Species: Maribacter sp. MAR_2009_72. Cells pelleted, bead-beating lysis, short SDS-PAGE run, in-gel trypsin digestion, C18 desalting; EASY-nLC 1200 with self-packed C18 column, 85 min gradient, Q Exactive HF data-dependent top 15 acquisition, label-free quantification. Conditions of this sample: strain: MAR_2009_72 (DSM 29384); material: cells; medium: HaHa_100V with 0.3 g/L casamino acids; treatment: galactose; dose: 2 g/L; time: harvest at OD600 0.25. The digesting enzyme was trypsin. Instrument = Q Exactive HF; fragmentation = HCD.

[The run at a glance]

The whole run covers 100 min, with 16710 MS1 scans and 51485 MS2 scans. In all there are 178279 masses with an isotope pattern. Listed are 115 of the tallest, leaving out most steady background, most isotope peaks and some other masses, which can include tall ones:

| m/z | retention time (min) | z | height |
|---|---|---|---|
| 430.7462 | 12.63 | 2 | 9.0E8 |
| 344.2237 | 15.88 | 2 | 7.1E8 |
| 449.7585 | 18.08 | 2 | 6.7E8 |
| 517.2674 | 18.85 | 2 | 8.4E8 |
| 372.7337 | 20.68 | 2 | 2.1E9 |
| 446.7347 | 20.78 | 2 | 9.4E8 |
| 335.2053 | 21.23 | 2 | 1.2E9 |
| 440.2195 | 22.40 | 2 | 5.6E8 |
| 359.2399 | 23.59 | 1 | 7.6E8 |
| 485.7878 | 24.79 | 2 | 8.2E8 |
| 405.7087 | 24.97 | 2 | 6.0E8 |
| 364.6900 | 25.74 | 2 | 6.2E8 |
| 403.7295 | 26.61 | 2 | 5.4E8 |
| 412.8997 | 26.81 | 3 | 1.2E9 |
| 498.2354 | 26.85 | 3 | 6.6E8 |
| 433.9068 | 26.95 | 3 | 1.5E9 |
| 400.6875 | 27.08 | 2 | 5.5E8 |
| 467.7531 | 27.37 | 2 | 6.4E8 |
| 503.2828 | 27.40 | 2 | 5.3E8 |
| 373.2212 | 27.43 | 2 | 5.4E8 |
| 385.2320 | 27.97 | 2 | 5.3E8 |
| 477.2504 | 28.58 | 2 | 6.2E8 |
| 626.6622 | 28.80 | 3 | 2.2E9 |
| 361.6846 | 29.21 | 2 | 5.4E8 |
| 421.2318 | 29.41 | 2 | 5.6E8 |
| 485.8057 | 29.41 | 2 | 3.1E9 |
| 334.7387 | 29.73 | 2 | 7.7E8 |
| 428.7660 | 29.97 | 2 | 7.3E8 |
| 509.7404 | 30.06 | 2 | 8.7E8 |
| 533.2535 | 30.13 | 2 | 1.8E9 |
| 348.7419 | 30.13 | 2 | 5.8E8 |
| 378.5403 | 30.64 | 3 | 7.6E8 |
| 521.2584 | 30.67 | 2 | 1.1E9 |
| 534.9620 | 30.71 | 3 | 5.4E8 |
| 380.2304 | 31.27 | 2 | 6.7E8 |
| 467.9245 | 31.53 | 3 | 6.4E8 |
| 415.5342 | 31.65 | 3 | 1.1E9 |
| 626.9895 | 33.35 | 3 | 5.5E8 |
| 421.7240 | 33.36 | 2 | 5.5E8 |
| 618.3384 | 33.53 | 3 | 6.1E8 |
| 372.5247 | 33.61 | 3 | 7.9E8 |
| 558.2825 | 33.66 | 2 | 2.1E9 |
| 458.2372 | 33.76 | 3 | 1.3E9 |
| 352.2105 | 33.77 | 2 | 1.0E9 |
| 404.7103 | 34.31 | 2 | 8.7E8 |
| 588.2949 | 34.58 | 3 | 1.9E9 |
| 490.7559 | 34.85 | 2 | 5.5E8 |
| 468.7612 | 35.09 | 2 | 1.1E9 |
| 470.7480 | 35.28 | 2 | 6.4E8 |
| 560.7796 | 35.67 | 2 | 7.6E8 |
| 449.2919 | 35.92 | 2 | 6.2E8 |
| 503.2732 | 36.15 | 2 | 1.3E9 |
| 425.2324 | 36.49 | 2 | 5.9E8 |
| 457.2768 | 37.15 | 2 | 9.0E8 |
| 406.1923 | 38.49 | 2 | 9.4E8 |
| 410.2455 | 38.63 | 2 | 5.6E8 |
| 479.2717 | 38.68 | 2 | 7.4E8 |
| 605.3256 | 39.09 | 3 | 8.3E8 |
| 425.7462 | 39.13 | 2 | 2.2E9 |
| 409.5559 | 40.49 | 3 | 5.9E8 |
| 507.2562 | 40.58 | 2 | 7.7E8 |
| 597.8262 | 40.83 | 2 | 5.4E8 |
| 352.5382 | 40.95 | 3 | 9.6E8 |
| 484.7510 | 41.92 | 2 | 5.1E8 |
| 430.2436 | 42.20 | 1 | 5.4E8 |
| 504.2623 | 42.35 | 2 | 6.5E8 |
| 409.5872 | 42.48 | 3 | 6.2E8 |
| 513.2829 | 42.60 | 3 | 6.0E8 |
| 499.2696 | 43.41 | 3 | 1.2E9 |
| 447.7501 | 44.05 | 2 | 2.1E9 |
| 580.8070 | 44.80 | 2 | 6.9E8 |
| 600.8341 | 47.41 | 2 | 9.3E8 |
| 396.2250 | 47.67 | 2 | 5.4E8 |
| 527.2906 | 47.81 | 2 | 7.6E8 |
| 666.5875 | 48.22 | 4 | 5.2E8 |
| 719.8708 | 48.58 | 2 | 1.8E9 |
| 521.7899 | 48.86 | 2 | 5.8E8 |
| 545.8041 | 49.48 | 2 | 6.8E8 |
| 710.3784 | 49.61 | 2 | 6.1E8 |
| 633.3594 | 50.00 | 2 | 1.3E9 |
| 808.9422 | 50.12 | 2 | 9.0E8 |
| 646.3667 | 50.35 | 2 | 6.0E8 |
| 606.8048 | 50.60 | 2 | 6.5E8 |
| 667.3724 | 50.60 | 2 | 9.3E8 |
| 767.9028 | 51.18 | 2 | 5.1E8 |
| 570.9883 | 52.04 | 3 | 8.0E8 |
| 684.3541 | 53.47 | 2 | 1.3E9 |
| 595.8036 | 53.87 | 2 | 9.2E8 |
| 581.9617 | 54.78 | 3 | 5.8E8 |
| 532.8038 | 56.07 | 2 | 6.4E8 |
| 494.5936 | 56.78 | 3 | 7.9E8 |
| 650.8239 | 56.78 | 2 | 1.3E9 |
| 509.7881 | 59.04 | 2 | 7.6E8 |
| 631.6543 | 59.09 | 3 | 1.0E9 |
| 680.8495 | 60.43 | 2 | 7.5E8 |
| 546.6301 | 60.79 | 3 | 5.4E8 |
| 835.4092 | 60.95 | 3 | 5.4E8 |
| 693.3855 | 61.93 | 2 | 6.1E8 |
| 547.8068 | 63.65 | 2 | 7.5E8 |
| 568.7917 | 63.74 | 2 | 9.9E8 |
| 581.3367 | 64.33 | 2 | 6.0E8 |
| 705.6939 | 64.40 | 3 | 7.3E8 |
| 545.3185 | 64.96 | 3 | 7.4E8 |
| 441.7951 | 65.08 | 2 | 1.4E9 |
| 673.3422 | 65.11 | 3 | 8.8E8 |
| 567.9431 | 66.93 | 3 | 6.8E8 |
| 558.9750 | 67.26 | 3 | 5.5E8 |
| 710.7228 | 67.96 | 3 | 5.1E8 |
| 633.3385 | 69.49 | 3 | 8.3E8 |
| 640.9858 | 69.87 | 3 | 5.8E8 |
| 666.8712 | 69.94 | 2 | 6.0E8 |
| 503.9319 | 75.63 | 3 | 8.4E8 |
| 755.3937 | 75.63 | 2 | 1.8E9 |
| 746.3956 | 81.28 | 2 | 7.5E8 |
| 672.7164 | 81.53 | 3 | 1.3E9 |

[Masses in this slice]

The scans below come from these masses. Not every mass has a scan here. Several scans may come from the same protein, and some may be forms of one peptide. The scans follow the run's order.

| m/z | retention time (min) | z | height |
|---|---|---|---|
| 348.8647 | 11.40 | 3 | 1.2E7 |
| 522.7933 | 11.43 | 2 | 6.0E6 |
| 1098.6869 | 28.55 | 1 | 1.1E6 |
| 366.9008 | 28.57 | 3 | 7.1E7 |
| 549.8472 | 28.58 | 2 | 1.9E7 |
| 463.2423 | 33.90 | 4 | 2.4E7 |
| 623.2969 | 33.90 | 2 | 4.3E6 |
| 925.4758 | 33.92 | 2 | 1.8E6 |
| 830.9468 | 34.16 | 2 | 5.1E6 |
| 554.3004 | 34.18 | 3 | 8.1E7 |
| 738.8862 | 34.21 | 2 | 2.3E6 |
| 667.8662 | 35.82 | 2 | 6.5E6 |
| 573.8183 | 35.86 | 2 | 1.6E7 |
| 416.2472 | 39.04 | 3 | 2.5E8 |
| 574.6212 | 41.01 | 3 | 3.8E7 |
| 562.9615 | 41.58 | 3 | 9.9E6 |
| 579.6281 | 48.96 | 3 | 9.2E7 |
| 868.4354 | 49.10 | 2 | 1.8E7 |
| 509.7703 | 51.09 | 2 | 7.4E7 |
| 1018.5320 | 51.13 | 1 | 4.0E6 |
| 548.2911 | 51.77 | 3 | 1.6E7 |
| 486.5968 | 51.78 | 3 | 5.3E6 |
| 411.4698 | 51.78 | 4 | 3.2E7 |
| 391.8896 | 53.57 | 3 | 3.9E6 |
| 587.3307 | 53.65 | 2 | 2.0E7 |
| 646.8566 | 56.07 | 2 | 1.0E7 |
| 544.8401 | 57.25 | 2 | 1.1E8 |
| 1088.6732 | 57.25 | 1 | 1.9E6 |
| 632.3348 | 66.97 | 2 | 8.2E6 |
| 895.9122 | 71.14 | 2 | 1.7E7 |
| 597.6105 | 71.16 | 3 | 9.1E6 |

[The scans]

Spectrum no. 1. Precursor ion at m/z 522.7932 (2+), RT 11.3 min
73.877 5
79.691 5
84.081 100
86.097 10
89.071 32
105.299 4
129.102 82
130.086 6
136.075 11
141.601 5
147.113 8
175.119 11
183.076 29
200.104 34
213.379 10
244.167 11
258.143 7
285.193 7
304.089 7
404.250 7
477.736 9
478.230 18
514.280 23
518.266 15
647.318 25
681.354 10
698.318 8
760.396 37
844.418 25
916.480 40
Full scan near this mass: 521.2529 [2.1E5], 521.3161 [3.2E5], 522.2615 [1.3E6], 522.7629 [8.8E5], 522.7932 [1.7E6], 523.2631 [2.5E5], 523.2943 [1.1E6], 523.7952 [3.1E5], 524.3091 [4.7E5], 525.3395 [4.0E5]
Top hit: KGVIEQTNR
Estimated probability: 0.99
From: sulfate adenylyltransferase (SAMN05192545_0298, A0ABY0U0B8, Maribacter dokdonensis)
Peak labels: 175.119 y1, 518.266 y4, 647.318 y5, 760.396 y6, 916.480 y8, 285.193 b3, 514.280 parent-NH3++, 84.081 imm K-NH3, 86.097 imm L/I

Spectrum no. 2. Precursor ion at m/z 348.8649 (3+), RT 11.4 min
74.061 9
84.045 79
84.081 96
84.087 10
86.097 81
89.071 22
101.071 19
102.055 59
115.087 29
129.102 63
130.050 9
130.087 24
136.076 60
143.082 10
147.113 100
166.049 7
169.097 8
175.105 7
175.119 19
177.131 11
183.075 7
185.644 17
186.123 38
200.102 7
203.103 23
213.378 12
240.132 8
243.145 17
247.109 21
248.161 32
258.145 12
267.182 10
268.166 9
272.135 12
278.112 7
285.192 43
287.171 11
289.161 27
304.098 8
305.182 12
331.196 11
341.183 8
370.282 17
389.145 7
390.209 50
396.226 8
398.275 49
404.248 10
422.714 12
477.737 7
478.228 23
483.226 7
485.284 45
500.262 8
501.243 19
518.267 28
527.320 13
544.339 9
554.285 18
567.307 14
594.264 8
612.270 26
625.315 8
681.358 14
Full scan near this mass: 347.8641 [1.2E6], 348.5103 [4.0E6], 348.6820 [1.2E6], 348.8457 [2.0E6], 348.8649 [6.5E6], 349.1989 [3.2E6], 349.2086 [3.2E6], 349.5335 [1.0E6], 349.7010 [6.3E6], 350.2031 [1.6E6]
The same neutral mass as scan 1, in a different charge state and at about the same time. Shared peaks include that scan's b3, y1 and y4.
Top hit: KGVIEQTNR
Estimated probability: 0.99
From: sulfate adenylyltransferase (SAMN05192545_0298, A0ABY0U0B8, Maribacter dokdonensis)
Peak labels: 175.119 y1, 289.161 y2, 390.209 y3, 518.267 y4, 186.123 b2, 285.192 b3, 398.275 b4, 527.320 b5, 272.135 y2-NH3, 500.262 y4-H2O, 501.243 y4-NH3, 169.097 b2-NH3, 267.182 b3-H2O, 268.166 b3-NH3, 370.282 a4, 74.061 imm T, 84.045 imm E-H2O, 84.081 imm K-NH3, 86.097 imm L/I, 101.071 imm Q, 102.055 imm E

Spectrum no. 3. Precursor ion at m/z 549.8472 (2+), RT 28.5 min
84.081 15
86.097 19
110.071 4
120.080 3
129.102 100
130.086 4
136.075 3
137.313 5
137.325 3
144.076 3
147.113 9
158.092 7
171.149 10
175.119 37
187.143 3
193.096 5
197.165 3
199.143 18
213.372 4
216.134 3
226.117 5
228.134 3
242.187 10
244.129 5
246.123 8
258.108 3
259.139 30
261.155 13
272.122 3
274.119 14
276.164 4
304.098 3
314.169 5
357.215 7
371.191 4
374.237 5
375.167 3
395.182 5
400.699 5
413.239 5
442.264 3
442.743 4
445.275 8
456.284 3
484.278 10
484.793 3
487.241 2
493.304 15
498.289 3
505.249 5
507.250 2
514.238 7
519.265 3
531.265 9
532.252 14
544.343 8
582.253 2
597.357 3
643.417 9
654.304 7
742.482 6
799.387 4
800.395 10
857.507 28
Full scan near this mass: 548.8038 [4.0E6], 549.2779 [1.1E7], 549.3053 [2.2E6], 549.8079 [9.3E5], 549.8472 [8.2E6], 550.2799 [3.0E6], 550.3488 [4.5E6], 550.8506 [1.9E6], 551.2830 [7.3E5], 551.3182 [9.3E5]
Top hit: IKDVVVAINK
Estimated probability: 0.99
From: sulfate adenylyltransferase (SAMN05192545_0298, A0ABY0U0B8, Maribacter dokdonensis)
Peak labels: 147.113 y1, 261.155 y2, 374.237 y3, 445.275 y4, 544.343 y5, 643.417 y6, 742.482 y7, 857.507 y8, 493.304 y9++, 242.187 b2, 357.215 b3, 456.284 b4, 129.102 y1-H2O, 130.086 y1-NH3, 244.129 y2-NH3, 484.793 y9-NH3++, 314.169 int(DVV), 413.239 int(DVVV), 442.264 int(KDVV), 84.081 imm K-NH3, 86.097 imm L/I

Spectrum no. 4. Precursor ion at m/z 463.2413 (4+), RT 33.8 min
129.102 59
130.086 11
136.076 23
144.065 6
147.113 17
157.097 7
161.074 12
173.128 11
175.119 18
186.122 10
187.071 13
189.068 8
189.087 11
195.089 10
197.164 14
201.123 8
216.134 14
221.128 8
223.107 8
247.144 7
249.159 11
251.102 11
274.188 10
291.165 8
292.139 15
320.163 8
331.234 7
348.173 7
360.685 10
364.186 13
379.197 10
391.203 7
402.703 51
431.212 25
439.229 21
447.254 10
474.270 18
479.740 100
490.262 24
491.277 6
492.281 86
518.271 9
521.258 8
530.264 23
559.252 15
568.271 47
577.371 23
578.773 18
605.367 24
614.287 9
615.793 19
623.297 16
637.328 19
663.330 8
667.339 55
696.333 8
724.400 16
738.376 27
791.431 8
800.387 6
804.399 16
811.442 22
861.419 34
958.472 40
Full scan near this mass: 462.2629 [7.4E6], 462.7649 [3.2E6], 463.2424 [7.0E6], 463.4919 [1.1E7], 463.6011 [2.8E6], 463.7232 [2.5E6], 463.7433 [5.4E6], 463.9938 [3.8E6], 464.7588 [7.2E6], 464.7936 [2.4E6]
Top hit: KSYIIADTPGHVEYTR
Estimated probability: 0.99
From: sulfate adenylyltransferase (SAMN05192545_0298, A0ABY0U0B8, Maribacter dokdonensis)
Peak labels: 175.119 y1, 439.229 y3, 568.271 y4, 667.339 y5, 804.399 y6, 402.703 y6++, 861.419 y7, 431.212 y7++, 958.472 y8, 479.740 y8++, 320.163 y8+++, 530.264 y9++, 623.297 y11++, 216.134 b2, 379.197 b3, 492.281 b4, 605.367 b5, 791.431 b7, 521.258 y9-H2O++, 578.773 y10-H2O++, 614.287 y11-H2O++, 474.270 b4-H2O, 577.371 a5, 187.071 int(AD), 195.089 int(GH), 223.107 int(SY-CO), 251.102 int(SY), 292.139 int(PGH), 364.186 int(SYI), 136.076 imm Y

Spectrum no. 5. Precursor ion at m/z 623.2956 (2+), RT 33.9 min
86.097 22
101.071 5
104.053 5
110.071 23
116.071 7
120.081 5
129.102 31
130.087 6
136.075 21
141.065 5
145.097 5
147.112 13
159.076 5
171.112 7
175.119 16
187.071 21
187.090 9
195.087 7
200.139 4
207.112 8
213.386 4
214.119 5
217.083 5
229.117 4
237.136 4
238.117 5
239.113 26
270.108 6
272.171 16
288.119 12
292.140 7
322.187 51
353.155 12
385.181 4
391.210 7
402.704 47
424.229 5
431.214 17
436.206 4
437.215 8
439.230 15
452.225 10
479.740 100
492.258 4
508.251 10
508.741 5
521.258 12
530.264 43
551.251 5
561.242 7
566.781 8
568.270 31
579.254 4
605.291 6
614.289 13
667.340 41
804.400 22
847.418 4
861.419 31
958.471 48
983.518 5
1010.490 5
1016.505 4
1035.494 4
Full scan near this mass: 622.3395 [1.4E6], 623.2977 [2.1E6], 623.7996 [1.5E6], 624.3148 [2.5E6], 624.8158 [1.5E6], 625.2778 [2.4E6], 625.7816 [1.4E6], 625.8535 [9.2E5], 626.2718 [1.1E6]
Against scan 4, the neutral mass is about 604.36 Da lighter. The two peak together, so the shorter may have broken off the longer in the ion source. Shared peaks include that scan's y5, y6, y6++, y7, y7++, y8, y8++ and y9++. Moved by the same mass: scan 4's b7 to 187.071 (b2 here).
Top hit: ADTPGHVEYTR
Estimated probability: 0.99
From: sulfate adenylyltransferase (SAMN05192545_0298, A0ABY0U0B8, Maribacter dokdonensis)
Peak labels: 175.119 y1, 439.230 y3, 568.270 y4, 667.340 y5, 804.400 y6, 402.704 y6++, 861.419 y7, 431.214 y7++, 958.471 y8, 479.740 y8++, 530.264 y9++, 187.071 b2, 288.119 b3, 579.254 b6, 521.258 y9-H2O++, 270.108 b3-H2O, 561.242 b6-H2O, 159.076 a2, 614.289 parent-H2O++, 195.087 int(GH), 217.083 int(DT), 229.117 int(VE), 237.136 int(HV), 292.140 int(PGH), 391.210 int(PGHV), 110.071 imm H, 136.075 imm Y

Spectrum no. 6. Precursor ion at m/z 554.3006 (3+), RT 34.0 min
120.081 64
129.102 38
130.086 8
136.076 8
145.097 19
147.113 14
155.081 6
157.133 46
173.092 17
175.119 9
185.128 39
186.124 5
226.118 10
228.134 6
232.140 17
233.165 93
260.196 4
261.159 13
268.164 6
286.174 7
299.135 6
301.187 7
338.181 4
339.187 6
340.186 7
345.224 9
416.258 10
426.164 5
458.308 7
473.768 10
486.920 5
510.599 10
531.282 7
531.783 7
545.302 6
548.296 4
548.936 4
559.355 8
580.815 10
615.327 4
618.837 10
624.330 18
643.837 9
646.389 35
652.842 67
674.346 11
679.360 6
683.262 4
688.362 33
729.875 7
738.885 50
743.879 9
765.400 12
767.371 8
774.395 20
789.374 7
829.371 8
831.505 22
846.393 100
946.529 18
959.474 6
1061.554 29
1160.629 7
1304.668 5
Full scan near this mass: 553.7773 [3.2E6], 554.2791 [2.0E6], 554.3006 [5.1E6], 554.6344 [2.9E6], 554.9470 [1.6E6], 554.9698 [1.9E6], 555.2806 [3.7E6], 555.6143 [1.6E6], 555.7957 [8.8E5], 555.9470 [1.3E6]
Top hit: IATAGSVDDGKSTLIGR
Estimated probability: 0.99
From: sulfate adenylyltransferase (SAMN05192545_0298, A0ABY0U0B8, Maribacter dokdonensis)
Peak labels: 175.119 y1, 232.140 y2, 345.224 y3, 458.308 y4, 559.355 y5, 646.389 y6, 831.505 y8, 416.258 y8++, 946.529 y9, 473.768 y9++, 1061.554 y10, 531.282 y10++, 1160.629 y11, 580.815 y11++, 624.330 y12++, 1304.668 y13, 652.842 y13++, 688.362 y14++, 738.885 y15++, 185.128 b2, 286.174 b3, 615.327 y12-H2O++, 643.837 y13-H2O++, 679.360 y14-H2O++, 729.875 y15-H2O++, 765.400 y16-H2O++, 268.164 b3-H2O, 157.133 a2, 548.296 parent-H2O+++, 145.097 int(AT-CO), 155.081 int(AT-H2O), 173.092 int(AT), 186.124 int(GK), 531.783 y10++ isotope

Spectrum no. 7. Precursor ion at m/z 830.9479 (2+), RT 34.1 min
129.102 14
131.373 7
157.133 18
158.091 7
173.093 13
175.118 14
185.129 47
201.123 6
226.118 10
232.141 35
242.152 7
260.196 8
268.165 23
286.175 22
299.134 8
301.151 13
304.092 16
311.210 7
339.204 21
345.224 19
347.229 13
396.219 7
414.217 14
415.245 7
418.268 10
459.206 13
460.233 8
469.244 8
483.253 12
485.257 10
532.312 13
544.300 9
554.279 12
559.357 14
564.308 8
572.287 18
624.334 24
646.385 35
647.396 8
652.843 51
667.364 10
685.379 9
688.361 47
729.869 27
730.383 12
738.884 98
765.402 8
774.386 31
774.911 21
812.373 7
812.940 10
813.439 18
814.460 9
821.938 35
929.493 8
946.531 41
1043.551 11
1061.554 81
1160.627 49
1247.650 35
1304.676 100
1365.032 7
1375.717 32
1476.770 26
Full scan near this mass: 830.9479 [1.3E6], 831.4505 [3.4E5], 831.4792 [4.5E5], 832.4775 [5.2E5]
Same neutral mass as scan 6, at another charge and at about the same time. Shared peaks include that scan's y9, y10, y11, y12++, y13, y13++, y14++ and y15++.
Top hit: IATAGSVDDGKSTLIGR
Estimated probability: 0.99
From: sulfate adenylyltransferase (SAMN05192545_0298, A0ABY0U0B8, Maribacter dokdonensis)
Peak labels: 175.118 y1, 232.141 y2, 345.224 y3, 559.357 y5, 646.385 y6, 946.531 y9, 1061.554 y10, 1160.627 y11, 1247.650 y12, 624.334 y12++, 1304.676 y13, 652.843 y13++, 1375.717 y14, 688.361 y14++, 1476.770 y15, 738.884 y15++, 185.129 b2, 286.175 b3, 158.091 y1-NH3, 929.493 y9-NH3, 1043.551 y10-H2O, 765.402 y16-H2O++, 268.165 b3-H2O, 339.204 b4-H2O, 396.219 b5-H2O, 483.253 b6-H2O, 812.373 b9-H2O, 157.133 a2, 821.938 parent-H2O++, 173.093 int(AT), 301.151 int(DGK)

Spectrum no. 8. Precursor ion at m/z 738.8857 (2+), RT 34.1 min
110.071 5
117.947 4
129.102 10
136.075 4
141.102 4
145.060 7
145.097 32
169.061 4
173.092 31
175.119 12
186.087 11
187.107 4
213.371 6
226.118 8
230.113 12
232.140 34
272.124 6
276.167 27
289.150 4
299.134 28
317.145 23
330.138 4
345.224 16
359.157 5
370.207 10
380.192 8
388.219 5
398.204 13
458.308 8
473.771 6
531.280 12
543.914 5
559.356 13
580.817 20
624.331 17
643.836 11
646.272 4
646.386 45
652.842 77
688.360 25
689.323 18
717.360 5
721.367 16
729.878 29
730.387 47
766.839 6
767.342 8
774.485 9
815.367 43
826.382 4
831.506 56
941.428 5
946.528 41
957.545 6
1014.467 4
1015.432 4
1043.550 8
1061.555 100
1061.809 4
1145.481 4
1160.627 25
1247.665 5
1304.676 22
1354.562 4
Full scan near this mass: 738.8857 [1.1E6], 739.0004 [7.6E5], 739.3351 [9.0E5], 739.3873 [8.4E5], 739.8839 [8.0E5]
Relative to scan 6, the neutral mass is about 184.12 Da lighter. The two peak together, so the shorter may have broken off the longer in the ion source. Recurring here: scan 6's y10, y10++, y11, y11++, y12++, y13, y13++ and y14++.
Top hit: TAGSVDDGKSTLIGR
Estimated probability: 0.99
From: sulfate adenylyltransferase (SAMN05192545_0298, A0ABY0U0B8, Maribacter dokdonensis)
Peak labels: 175.119 y1, 232.140 y2, 345.224 y3, 458.308 y4, 559.356 y5, 646.386 y6, 774.485 y7, 831.506 y8, 946.528 y9, 473.771 y9++, 1061.555 y10, 531.280 y10++, 1160.627 y11, 580.817 y11++, 1247.665 y12, 624.331 y12++, 1304.676 y13, 652.842 y13++, 688.360 y14++, 173.092 b2, 230.113 b3, 317.145 b4, 646.272 b7, 1043.550 y10-H2O, 643.836 y13-H2O++, 299.134 b4-H2O, 398.204 b5-H2O, 145.097 a2, 289.150 a4, 729.878 parent-H2O++, 145.060 int(GS), 187.107 int(SV), 359.157 int(GSVD), 730.387 parent-H2O++ isotope

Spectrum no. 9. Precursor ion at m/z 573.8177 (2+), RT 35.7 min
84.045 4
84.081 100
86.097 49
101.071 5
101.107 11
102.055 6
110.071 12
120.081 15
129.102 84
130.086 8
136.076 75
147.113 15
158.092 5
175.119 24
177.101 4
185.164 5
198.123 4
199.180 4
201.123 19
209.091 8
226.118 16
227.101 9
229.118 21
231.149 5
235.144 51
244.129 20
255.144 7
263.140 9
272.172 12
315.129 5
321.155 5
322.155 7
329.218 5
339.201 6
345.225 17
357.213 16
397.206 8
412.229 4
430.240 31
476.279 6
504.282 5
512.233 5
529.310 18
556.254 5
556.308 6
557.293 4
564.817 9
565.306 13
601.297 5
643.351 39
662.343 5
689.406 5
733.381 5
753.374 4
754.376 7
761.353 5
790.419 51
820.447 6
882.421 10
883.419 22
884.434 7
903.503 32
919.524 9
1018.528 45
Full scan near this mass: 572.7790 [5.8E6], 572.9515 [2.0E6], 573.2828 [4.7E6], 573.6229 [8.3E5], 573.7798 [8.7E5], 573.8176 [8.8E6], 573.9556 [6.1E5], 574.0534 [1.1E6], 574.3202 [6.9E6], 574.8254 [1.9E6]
Top hit: KDIFNVGTPR
Estimated probability: 0.99
From: sulfate adenylyltransferase (SAMN05192545_0298, A0ABY0U0B8, Maribacter dokdonensis)
Peak labels: 175.119 y1, 272.172 y2, 430.240 y4, 529.310 y5, 643.351 y6, 790.419 y7, 903.503 y8, 1018.528 y9, 244.129 b2, 357.213 b3, 504.282 b4, 158.092 y1-NH3, 255.144 y2-NH3, 412.229 y4-H2O, 226.118 b2-H2O, 227.101 b2-NH3, 339.201 b3-H2O, 601.297 b5-NH3, 101.107 a1, 329.218 a3, 565.306 parent-NH3++, 201.123 int(DI-CO), 229.118 int(DI), 84.081 imm K-NH3, 86.097 imm L/I, 120.081 imm F
Probably mixed in: YVELQDSYK, 2+, precursor 572.78. Ions: 147.113 y1, 263.140 b2, 397.206 y3, 512.233 y4, 753.374 y6, 882.421 y7

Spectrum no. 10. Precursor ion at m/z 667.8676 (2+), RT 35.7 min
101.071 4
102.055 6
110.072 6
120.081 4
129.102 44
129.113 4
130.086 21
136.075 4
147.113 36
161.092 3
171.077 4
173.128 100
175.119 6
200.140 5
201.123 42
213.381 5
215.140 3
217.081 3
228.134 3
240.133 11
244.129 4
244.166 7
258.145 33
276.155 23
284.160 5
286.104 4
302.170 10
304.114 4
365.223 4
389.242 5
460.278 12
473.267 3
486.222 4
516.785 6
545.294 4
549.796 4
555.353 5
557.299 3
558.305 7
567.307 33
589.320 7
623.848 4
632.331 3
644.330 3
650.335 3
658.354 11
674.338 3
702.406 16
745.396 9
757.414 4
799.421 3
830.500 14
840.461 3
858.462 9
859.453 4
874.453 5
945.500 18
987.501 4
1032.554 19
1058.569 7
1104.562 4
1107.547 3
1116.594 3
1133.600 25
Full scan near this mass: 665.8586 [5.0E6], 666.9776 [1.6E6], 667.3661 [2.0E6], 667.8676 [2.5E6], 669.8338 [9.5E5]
Top hit: SLTSDKLEAIEK at M+1
Estimated probability: 0.99
From: sulfate adenylyltransferase (SAMN05192545_0298, A0ABY0U0B8, Maribacter dokdonensis)
Peak labels: 147.113 y1, 276.155 y2, 389.242 y3, 460.278 y4, 589.320 y5, 702.406 y6, 830.500 y7, 473.267 y8++, 1032.554 y9, 516.785 y9++, 1133.600 y10, 567.307 y10++, 623.848 y11++, 201.123 b2, 302.170 b3, 632.331 b6, 745.396 b7, 874.453 b8, 945.500 b9, 1058.569 b10, 129.102 y1-H2O, 130.086 y1-NH3, 258.145 y2-H2O, 1116.594 y10-NH3, 558.305 y10-H2O++, 284.160 b3-H2O, 486.222 b5-H2O, 173.128 a2, 658.354 parent-H2O++, 215.140 int(LT), 244.129 int(DK), 286.104 int(TSD-H2O), 304.114 int(TSD), 102.055 imm E

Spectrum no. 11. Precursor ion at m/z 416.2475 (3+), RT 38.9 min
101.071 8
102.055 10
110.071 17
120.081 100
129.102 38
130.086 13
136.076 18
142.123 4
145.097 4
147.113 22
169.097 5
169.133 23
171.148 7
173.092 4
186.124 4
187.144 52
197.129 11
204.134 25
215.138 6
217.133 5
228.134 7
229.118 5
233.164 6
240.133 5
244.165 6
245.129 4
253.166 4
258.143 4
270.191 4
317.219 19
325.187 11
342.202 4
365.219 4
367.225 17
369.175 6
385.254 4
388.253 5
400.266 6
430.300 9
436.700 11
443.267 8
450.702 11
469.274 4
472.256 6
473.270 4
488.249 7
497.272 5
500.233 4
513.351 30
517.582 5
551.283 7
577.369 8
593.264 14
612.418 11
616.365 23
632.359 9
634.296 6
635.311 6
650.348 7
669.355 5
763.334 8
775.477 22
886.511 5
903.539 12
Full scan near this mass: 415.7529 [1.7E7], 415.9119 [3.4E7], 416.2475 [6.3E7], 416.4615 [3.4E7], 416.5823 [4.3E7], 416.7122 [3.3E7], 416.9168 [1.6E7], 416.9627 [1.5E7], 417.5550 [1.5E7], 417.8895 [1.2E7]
Top hit: FPVQYVIRPK
Estimated probability: 0.99
From: sulfate adenylyltransferase (SAMN05192545_0298, A0ABY0U0B8, Maribacter dokdonensis)
Peak labels: 147.113 y1, 244.165 y2, 400.266 y3, 513.351 y4, 612.418 y5, 775.477 y6, 903.539 y7, 367.225 y9+++, 245.129 b2, 472.256 b4, 635.311 b5, 129.102 y1-H2O, 130.086 y1-NH3, 886.511 y7-NH3, 217.133 a2, 325.187 int(PVQ), 488.249 int(PVQY), 101.071 imm Q, 120.081 imm F, 136.076 imm Y

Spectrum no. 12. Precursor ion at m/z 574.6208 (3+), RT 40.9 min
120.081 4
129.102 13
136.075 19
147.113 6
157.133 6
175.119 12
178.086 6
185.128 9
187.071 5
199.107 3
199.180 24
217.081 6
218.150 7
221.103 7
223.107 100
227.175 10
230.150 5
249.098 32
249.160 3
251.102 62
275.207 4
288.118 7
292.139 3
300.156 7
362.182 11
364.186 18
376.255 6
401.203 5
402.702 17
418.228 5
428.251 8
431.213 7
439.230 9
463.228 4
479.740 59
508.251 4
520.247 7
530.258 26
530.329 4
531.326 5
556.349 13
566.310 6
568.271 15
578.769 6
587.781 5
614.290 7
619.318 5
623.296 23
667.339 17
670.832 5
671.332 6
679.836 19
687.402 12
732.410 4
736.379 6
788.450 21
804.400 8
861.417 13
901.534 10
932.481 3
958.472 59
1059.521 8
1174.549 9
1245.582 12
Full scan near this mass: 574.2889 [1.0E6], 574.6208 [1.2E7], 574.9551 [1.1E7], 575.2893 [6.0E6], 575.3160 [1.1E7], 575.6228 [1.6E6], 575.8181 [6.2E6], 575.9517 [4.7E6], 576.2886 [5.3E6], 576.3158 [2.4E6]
Compared with scan 4, the neutral mass is about 128.10 Da lighter. The peaks in common include scan 4's y6, y6++, y7, y7++, y8, y8++, y9++ and y11++. Shifted by that mass: that scan's b3 to 251.102 (b2 here), b4 to 364.186 (b3 here).
Top hit: SYIIADTPGHVEYTR
Estimated probability: 0.99
From: sulfate adenylyltransferase (SAMN05192545_0298, A0ABY0U0B8, Maribacter dokdonensis)
Peak labels: 175.119 y1, 439.230 y3, 568.271 y4, 667.339 y5, 804.400 y6, 402.702 y6++, 861.417 y7, 431.213 y7++, 958.472 y8, 479.740 y8++, 1059.521 y9, 530.258 y9++, 1174.549 y10, 587.781 y10++, 1245.582 y11, 623.296 y11++, 679.836 y12++, 736.379 y13++, 251.102 b2, 364.186 b3, 578.769 y10-H2O++, 614.290 y11-H2O++, 670.832 y12-H2O++, 223.107 a2, 157.133 int(IA-CO), 185.128 int(IA), 187.071 int(AD), 199.107 int(TP), 199.180 int(II-CO), 217.081 int(DT), 227.175 int(II), 288.118 int(ADT), 292.139 int(PGH), 300.156 int(IAD), 401.203 int(IADT), 520.247 int(PGHVE), 136.075 imm Y, 671.332 y12-H2O++ isotope

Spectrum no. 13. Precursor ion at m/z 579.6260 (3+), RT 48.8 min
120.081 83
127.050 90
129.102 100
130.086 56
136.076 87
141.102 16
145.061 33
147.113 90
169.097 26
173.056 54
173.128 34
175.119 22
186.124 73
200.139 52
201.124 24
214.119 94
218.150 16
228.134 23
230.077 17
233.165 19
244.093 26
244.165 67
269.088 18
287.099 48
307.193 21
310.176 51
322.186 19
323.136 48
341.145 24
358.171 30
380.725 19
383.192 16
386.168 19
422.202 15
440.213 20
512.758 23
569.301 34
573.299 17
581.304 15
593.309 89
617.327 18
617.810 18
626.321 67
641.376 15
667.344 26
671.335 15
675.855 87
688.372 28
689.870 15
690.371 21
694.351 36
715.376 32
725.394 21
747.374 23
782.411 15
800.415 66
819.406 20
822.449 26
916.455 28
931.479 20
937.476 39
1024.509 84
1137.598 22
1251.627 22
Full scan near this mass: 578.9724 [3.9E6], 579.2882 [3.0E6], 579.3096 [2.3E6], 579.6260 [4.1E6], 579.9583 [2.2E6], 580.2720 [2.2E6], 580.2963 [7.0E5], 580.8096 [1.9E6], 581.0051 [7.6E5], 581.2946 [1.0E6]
Top hit: GDNVVNLSDKTPWYK at M+1
Estimated probability: 0.99
From: sulfate adenylyltransferase (SAMN05192545_0298, A0ABY0U0B8, Maribacter dokdonensis)
Peak labels: 147.113 y1, 310.176 y2, 593.309 y4, 694.351 y5, 822.449 y6, 937.476 y7, 1024.509 y8, 512.758 y8++, 1137.598 y9, 569.301 y9++, 1251.627 y10, 626.321 y10++, 675.855 y11++, 725.394 y12++, 782.411 y13++, 173.056 b2, 287.099 b3, 386.168 b4, 129.102 y1-H2O, 130.086 y1-NH3, 617.810 y10-NH3++, 667.344 y11-NH3++, 269.088 b3-H2O, 145.061 a2, 358.171 a4, 173.128 int(LS-CO), 186.124 int(NV-CO), 200.139 int(NL-CO), 201.124 int(LS), 214.119 int(NV), 228.134 int(NL), 230.077 int(DN), 136.076 imm Y

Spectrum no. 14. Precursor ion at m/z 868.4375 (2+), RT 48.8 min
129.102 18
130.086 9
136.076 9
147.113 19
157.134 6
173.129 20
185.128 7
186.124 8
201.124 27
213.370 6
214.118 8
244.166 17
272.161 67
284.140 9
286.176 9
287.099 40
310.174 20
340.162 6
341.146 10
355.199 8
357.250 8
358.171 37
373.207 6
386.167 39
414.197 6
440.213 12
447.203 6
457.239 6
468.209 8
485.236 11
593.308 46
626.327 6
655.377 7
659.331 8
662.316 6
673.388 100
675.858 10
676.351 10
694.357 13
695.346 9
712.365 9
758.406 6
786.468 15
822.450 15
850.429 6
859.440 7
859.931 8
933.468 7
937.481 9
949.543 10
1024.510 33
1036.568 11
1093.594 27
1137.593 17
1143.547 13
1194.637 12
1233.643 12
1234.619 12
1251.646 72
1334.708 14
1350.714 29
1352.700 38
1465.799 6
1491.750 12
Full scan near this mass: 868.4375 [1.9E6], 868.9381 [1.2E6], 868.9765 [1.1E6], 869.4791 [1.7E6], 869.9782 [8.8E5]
Top hit: GDNVVNLSDKTPWYK
Estimated probability: 0.99
From: sulfate adenylyltransferase (SAMN05192545_0298, A0ABY0U0B8, Maribacter dokdonensis)
Peak labels: 147.113 y1, 310.174 y2, 593.308 y4, 694.357 y5, 822.450 y6, 937.481 y7, 1024.510 y8, 1137.593 y9, 1251.646 y10, 626.327 y10++, 1350.714 y11, 675.858 y11++, 287.099 b3, 386.167 b4, 485.236 b5, 712.365 b7, 129.102 y1-H2O, 130.086 y1-NH3, 676.351 y5-H2O, 1233.643 y10-H2O, 1234.619 y10-NH3, 468.209 b5-NH3, 695.346 b7-NH3, 358.171 a4, 457.239 a5, 859.440 parent-H2O++, 859.931 parent-NH3++, 173.129 int(LS-CO), 186.124 int(NV-CO), 201.124 int(LS), 214.118 int(NV), 284.140 int(PW), 447.203 int(PWY), 136.076 imm Y

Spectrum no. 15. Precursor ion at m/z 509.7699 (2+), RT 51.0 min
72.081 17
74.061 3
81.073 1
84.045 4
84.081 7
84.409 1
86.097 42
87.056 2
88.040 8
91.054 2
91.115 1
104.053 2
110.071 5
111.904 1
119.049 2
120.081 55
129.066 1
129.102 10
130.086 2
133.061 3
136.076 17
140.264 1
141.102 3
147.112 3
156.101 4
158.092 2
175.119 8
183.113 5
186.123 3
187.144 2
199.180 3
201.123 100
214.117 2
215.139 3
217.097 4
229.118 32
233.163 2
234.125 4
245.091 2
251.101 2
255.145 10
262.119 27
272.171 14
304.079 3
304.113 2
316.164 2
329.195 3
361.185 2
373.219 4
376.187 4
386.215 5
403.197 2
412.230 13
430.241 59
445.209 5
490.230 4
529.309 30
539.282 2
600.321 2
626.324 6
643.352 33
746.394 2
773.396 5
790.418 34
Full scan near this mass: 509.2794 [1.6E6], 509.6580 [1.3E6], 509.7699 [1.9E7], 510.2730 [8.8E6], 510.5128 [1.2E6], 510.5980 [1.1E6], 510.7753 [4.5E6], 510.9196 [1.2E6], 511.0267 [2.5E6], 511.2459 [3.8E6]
Against scan 9, this peptide measures about 128.10 Da lighter. Recurring here: that scan's y1, y2, y4, y5, y6 and y7. Moved by the same mass: that scan's b3 to 229.118 (b2 here), b4 to 376.187 (b3 here).
Top hit: DIFNVGTPR
Estimated probability: 0.99
From: sulfate adenylyltransferase (SAMN05192545_0298, A0ABY0U0B8, Maribacter dokdonensis)
Peak labels: 175.119 y1, 272.171 y2, 373.219 y3, 430.241 y4, 529.309 y5, 643.352 y6, 790.418 y7, 229.118 b2, 376.187 b3, 490.230 b4, 158.092 y1-NH3, 255.145 y2-NH3, 412.230 y4-H2O, 626.324 y6-NH3, 773.396 y7-NH3, 88.040 a1, 201.123 a2, 186.123 int(NV-CO), 214.117 int(NV), 234.125 int(FN-CO), 262.119 int(FN), 361.185 int(FNV), 72.081 imm V, 74.061 imm T, 86.097 imm L/I, 87.056 imm N, 120.081 imm F

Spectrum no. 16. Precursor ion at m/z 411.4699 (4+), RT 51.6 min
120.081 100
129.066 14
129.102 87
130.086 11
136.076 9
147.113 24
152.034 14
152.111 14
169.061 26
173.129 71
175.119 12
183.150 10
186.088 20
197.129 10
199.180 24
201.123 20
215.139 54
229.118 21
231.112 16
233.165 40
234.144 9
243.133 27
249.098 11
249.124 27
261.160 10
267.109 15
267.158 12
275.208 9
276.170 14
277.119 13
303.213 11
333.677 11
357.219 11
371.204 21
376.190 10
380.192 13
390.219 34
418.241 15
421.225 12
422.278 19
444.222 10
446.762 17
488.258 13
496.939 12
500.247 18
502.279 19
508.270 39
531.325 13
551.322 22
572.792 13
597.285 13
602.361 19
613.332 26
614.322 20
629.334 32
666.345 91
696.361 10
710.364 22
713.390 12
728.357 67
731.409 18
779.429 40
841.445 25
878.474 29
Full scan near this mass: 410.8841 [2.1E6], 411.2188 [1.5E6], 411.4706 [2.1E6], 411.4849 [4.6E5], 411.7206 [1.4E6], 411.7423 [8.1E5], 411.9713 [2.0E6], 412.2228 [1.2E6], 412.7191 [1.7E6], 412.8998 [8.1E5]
Top hit: GQSLLEHFEALDRK
Estimated probability: 0.99
From: sulfate adenylyltransferase (SAMN05192545_0298, A0ABY0U0B8, Maribacter dokdonensis)
Peak labels: 147.113 y1, 303.213 y2, 152.111 y2++, 418.241 y3, 531.325 y4, 602.361 y5, 731.409 y6, 878.474 y7, 508.270 y8++, 572.792 y9++, 629.334 y10++, 186.088 b2, 129.102 y1-H2O, 130.086 y1-NH3, 713.390 y6-H2O, 169.061 b2-NH3, 380.192 int(LEH), 120.081 imm F

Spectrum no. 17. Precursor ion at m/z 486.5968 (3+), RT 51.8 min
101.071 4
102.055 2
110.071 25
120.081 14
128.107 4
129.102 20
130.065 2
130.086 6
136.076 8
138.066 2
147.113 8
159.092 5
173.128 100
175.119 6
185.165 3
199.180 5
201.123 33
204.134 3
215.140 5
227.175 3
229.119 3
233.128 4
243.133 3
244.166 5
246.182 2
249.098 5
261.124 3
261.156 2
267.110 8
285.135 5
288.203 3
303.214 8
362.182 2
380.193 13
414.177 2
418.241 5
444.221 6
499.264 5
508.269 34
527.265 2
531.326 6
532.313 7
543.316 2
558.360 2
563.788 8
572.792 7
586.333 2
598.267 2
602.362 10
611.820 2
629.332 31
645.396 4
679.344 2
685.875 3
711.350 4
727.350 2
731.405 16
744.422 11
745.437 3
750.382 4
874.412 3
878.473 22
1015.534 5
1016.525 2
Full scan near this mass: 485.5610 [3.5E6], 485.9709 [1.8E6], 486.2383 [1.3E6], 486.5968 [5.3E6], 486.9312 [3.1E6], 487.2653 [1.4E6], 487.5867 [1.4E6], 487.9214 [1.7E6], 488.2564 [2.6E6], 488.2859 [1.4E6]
Relative to scan 16, the neutral mass is about 185.08 Da lighter. The two peak together, so the shorter may have broken off the longer in the ion source. Recurring here: scan 16's y3, y4, y5, y6, y7, y8++, y9++ and y10++.
Top hit: SLLEHFEALDRK
Estimated probability: 0.99
From: sulfate adenylyltransferase (SAMN05192545_0298, A0ABY0U0B8, Maribacter dokdonensis)
Peak labels: 147.113 y1, 303.214 y2, 418.241 y3, 531.326 y4, 602.362 y5, 731.405 y6, 878.473 y7, 1015.534 y8, 508.269 y8++, 572.792 y9++, 629.332 y10++, 685.875 y11++, 201.123 b2, 129.102 y1-H2O, 130.086 y1-NH3, 499.264 y8-H2O++, 563.788 y9-H2O++, 173.128 a2, 199.180 int(LL-CO), 215.140 int(LE-CO), 227.175 int(LL), 229.119 int(LD), 243.133 int(LE), 249.098 int(EH-H2O), 267.110 int(EH), 285.135 int(HF), 362.182 int(LEH-H2O), 380.193 int(LEH), 414.177 int(EHF), 527.265 int(LEHF), 102.055 imm E, 110.071 imm H, 120.081 imm F

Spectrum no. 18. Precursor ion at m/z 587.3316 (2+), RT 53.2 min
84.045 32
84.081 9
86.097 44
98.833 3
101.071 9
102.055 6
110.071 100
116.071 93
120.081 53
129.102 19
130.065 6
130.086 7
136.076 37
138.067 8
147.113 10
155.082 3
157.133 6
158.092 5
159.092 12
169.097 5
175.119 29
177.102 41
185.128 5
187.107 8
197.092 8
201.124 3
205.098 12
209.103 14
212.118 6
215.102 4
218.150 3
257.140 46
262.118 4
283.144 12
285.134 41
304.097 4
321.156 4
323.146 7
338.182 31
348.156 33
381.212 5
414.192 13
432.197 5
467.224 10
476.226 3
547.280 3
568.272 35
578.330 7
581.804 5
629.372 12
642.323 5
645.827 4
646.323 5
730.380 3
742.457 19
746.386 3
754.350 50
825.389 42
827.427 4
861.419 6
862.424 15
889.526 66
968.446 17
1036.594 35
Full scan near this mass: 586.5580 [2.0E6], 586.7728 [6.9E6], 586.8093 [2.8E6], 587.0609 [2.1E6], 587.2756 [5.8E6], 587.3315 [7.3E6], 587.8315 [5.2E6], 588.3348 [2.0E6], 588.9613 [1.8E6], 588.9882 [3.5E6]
Top hit: HFFINNLLR
Estimated probability: 0.99
From: sulfate adenylyltransferase (SAMN05192545_0298, A0ABY0U0B8, Maribacter dokdonensis)
Peak labels: 175.119 y1, 629.372 y5, 742.457 y6, 889.526 y7, 1036.594 y8, 285.134 b2, 158.092 y1-NH3, 414.192 b3-H2O, 257.140 a2, 578.330 parent-H2O++, 86.097 imm L/I, 110.071 imm H, 120.081 imm F

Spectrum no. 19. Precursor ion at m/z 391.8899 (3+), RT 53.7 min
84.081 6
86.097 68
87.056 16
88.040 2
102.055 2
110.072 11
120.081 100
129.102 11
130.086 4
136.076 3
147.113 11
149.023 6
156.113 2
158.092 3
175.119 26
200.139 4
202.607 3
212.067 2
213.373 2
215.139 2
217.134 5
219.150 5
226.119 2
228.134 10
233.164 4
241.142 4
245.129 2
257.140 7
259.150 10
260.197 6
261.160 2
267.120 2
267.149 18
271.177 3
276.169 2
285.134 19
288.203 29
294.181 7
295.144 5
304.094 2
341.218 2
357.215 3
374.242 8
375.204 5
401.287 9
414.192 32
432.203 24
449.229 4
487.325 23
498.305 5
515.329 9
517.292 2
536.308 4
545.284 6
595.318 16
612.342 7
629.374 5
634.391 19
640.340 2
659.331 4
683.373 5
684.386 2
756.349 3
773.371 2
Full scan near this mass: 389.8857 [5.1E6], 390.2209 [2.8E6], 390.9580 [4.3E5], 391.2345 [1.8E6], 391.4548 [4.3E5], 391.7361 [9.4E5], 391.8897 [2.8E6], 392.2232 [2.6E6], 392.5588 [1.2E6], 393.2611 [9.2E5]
Same neutral mass as scan 18, at another charge and at about the same time. Shared peaks include that scan's b2, y1 and y5.
Top hit: HFFINNLLR
Estimated probability: 0.99
From: sulfate adenylyltransferase (SAMN05192545_0298, A0ABY0U0B8, Maribacter dokdonensis)
Peak labels: 175.119 y1, 288.203 y2, 401.287 y3, 515.329 y4, 629.374 y5, 285.134 b2, 432.203 b3, 545.284 b4, 659.331 b5, 773.371 b6, 158.092 y1-NH3, 271.177 y2-NH3, 498.305 y4-NH3, 612.342 y5-NH3, 414.192 b3-H2O, 756.349 b6-NH3, 257.140 a2, 517.292 a4, 200.139 int(IN-CO), 228.134 int(IN), 233.164 int(FI-CO), 261.160 int(FI), 267.149 int(FF-CO), 295.144 int(FF), 341.218 int(NLL), 375.204 int(FIN), 86.097 imm L/I, 87.056 imm N, 110.072 imm H, 120.081 imm F

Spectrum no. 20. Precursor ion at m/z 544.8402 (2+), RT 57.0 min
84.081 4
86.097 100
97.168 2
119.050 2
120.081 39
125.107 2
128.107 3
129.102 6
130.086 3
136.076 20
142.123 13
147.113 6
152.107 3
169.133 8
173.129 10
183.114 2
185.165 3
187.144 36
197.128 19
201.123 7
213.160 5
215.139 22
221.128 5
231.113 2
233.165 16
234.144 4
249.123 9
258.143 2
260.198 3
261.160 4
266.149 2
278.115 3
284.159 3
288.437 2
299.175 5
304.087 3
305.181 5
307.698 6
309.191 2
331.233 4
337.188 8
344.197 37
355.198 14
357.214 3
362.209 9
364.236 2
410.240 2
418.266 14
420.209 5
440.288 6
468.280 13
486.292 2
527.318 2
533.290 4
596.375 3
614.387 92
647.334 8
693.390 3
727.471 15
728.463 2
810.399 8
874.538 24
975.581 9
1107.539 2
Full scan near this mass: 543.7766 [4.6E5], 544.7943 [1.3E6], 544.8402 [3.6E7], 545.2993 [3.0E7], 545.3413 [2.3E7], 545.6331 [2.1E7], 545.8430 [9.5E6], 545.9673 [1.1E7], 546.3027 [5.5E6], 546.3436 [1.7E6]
Top hit: ITFIPVSALK
Estimated probability: 0.99
From: sulfate adenylyltransferase (SAMN05192545_0298, A0ABY0U0B8, Maribacter dokdonensis)
Peak labels: 147.113 y1, 260.198 y2, 331.233 y3, 418.266 y4, 614.387 y6, 307.698 y6++, 727.471 y7, 364.236 y7++, 874.538 y8, 975.581 y9, 215.139 b2, 362.209 b3, 129.102 y1-H2O, 130.086 y1-NH3, 596.375 y6-H2O, 197.128 b2-H2O, 344.197 b3-H2O, 187.144 a2, 221.128 int(TF-CO), 231.113 int(TF-H2O), 233.165 int(FI-CO), 249.123 int(TF), 258.143 int(VSA), 261.160 int(FI), 266.149 int(PVS-H2O), 284.159 int(PVS), 355.198 int(PVSA), 468.280 int(PVSAL), 84.081 imm K-NH3, 86.097 imm L/I, 120.081 imm F

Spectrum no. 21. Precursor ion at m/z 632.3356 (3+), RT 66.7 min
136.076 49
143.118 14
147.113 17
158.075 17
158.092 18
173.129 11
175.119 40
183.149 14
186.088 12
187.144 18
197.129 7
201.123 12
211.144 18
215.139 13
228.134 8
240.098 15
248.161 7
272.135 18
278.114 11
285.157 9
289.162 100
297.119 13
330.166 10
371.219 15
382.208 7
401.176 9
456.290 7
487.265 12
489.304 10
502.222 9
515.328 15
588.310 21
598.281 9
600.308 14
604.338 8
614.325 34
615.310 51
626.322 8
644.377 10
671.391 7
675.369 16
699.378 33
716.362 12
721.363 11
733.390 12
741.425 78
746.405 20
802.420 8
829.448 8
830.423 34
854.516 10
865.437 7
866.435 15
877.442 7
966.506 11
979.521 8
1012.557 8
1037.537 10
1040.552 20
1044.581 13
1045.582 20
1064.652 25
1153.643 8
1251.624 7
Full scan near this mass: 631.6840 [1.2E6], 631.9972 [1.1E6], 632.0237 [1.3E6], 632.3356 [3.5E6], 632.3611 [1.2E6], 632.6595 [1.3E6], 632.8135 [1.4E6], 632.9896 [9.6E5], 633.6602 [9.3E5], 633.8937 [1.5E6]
Top hit: EQGITIDVAHIYFSTAK at M+2
Estimated probability: 0.90
From: sulfate adenylyltransferase (SAMN05192545_0298, A0ABY0U0B8, Maribacter dokdonensis)
Peak labels: 147.113 y1, 716.362 y6, 829.448 y7, 966.506 y8, 1037.537 y9, 626.322 y11++, 733.390 y13++, 201.123 y2-NH3, 240.098 b2-H2O, 297.119 b3-H2O, 136.076 imm Y

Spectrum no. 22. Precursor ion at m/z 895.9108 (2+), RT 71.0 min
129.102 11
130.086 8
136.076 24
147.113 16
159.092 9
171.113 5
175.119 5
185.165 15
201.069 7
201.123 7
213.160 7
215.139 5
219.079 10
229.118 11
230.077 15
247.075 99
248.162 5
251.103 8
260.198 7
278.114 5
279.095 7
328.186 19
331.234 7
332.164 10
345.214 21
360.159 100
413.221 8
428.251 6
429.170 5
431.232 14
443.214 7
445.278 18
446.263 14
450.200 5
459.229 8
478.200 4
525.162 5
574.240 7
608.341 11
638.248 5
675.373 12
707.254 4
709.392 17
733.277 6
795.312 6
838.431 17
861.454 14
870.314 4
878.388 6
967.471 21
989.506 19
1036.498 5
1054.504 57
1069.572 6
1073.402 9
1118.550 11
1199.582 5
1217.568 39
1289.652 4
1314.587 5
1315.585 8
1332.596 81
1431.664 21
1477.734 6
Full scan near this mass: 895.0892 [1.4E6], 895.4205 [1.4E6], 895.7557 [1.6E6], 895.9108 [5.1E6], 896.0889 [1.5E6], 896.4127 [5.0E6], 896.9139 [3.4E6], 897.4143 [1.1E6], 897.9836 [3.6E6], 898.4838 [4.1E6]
Top hit: MDLVDYSEETYNAIK
Estimated probability: 0.99
From: sulfate adenylyltransferase (SAMN05192545_0298, A0ABY0U0B8, Maribacter dokdonensis)
Peak labels: 147.113 y1, 260.198 y2, 331.234 y3, 445.278 y4, 608.341 y5, 709.392 y6, 838.431 y7, 967.471 y8, 1054.504 y9, 1217.568 y10, 1332.596 y11, 1431.664 y12, 247.075 b2, 360.159 b3, 459.229 b4, 129.102 y1-H2O, 130.086 y1-NH3, 428.251 y4-NH3, 1036.498 y9-H2O, 1314.587 y11-H2O, 219.079 a2, 332.164 a3, 431.232 a4, 185.165 int(LV-CO), 201.123 int(DL-CO), 213.160 int(LV), 229.118 int(DL), 251.103 int(YS), 278.114 int(YN), 279.095 int(DY), 328.186 int(DLV), 443.214 int(DLVD), 450.200 int(TYNA), 136.076 imm Y, 1315.585 y11-H2O isotope

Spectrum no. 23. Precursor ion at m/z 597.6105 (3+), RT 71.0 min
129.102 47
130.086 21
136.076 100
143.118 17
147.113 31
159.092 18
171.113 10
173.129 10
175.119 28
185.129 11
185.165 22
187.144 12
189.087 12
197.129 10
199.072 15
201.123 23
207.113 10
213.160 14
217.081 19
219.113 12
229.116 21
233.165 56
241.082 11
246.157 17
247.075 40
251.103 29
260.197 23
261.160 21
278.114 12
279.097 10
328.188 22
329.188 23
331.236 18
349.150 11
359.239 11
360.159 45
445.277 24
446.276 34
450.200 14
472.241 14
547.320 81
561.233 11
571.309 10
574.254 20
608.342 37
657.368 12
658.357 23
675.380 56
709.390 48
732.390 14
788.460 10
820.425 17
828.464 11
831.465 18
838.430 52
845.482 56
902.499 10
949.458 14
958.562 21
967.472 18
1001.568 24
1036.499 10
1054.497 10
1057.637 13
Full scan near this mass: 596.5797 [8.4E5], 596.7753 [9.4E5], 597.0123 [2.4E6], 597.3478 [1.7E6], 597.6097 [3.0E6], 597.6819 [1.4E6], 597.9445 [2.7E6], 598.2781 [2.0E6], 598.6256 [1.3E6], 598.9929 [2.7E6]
The same neutral mass as scan 22, in a different charge state and at about the same time. Recurring here: scan 22's y2, y3, y4, y5, y6, y7, y8 and y9.
Top hit: MDLVDYSEETYNAIK
Estimated probability: 0.99
From: sulfate adenylyltransferase (SAMN05192545_0298, A0ABY0U0B8, Maribacter dokdonensis)
Peak labels: 147.113 y1, 260.197 y2, 331.236 y3, 445.277 y4, 608.342 y5, 709.390 y6, 838.430 y7, 967.472 y8, 1054.497 y9, 247.075 b2, 360.159 b3, 574.254 b5, 129.102 y1-H2O, 130.086 y1-NH3, 820.425 y7-H2O, 949.458 y8-H2O, 1036.499 y9-H2O, 328.188 int(DLV), 349.150 int(YNA), 450.200 int(TYNA), 136.076 imm Y
Probably mixed in: FLDDKLVLGLQTSIAR, 3+, precursor 597.01. Ions: 175.119 y1, 246.157 y2, 261.160 b2, 359.239 y3, 446.276 y4, 547.320 y5, 675.380 y6, 732.390 b6, 788.460 y7, 831.465 b7, 845.482 y8, 1001.568 b9, 1057.637 y10

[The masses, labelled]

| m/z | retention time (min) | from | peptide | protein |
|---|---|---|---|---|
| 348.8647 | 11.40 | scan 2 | KGVIEQTNR | sulfate adenylyltransferase (A0ABY0U0B8) |
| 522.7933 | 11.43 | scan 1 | KGVIEQTNR | sulfate adenylyltransferase (A0ABY0U0B8) |
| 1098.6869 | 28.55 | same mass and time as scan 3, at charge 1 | IKDVVVAINK | sulfate adenylyltransferase (A0ABY0U0B8) |
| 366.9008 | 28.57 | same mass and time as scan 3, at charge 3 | IKDVVVAINK | sulfate adenylyltransferase (A0ABY0U0B8) |
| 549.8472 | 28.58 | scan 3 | IKDVVVAINK | sulfate adenylyltransferase (A0ABY0U0B8) |
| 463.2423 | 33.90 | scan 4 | KSYIIADTPGHVEYTR | sulfate adenylyltransferase (A0ABY0U0B8) |
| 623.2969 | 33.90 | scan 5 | ADTPGHVEYTR | sulfate adenylyltransferase (A0ABY0U0B8) |
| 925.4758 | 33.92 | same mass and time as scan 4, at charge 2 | KSYIIADTPGHVEYTR | sulfate adenylyltransferase (A0ABY0U0B8) |
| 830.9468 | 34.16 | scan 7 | IATAGSVDDGKSTLIGR | sulfate adenylyltransferase (A0ABY0U0B8) |
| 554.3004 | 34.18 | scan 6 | IATAGSVDDGKSTLIGR | sulfate adenylyltransferase (A0ABY0U0B8) |
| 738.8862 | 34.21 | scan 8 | TAGSVDDGKSTLIGR | sulfate adenylyltransferase (A0ABY0U0B8) |
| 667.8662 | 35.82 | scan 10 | SLTSDKLEAIEK at M+1 | sulfate adenylyltransferase (A0ABY0U0B8) |
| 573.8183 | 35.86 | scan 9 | KDIFNVGTPR | sulfate adenylyltransferase (A0ABY0U0B8) |
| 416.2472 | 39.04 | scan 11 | FPVQYVIRPK | sulfate adenylyltransferase (A0ABY0U0B8) |
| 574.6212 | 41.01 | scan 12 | SYIIADTPGHVEYTR | sulfate adenylyltransferase (A0ABY0U0B8) |
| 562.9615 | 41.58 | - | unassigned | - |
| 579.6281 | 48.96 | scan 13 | GDNVVNLSDKTPWYK at M+1 | sulfate adenylyltransferase (A0ABY0U0B8) |
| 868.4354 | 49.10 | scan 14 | GDNVVNLSDKTPWYK | sulfate adenylyltransferase (A0ABY0U0B8) |
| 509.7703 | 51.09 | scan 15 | DIFNVGTPR | sulfate adenylyltransferase (A0ABY0U0B8) |
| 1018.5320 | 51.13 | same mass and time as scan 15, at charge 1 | DIFNVGTPR | sulfate adenylyltransferase (A0ABY0U0B8) |
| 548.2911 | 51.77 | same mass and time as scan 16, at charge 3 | GQSLLEHFEALDRK | sulfate adenylyltransferase (A0ABY0U0B8) |
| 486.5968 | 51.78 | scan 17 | SLLEHFEALDRK | sulfate adenylyltransferase (A0ABY0U0B8) |
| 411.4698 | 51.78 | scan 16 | GQSLLEHFEALDRK | sulfate adenylyltransferase (A0ABY0U0B8) |
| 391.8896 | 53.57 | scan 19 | HFFINNLLR | sulfate adenylyltransferase (A0ABY0U0B8) |
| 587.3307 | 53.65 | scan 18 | HFFINNLLR | sulfate adenylyltransferase (A0ABY0U0B8) |
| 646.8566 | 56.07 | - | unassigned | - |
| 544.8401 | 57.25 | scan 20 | ITFIPVSALK | sulfate adenylyltransferase (A0ABY0U0B8) |
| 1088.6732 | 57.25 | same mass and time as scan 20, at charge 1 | ITFIPVSALK | sulfate adenylyltransferase (A0ABY0U0B8) |
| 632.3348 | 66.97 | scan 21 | EQGITIDVAHIYFSTAK at M+2 | sulfate adenylyltransferase (A0ABY0U0B8) |
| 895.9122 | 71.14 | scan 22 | MDLVDYSEETYNAIK | sulfate adenylyltransferase (A0ABY0U0B8) |
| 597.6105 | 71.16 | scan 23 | MDLVDYSEETYNAIK | sulfate adenylyltransferase (A0ABY0U0B8) |

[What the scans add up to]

- Scans 1, 2, 3, 4, 5, 6, 7, 8, 9, 10, 11, 12, 13, 14, 15, 16, 17, 18, 19, 20, 21, 22 and 23: 18 peptides of sulfate adenylyltransferase (SAMN05192545_0298, A0ABY0U0B8, Maribacter dokdonensis). These scans cover residues 27-43, 50-61, 85-117, 137-179 and 196-253 of its 436 residues.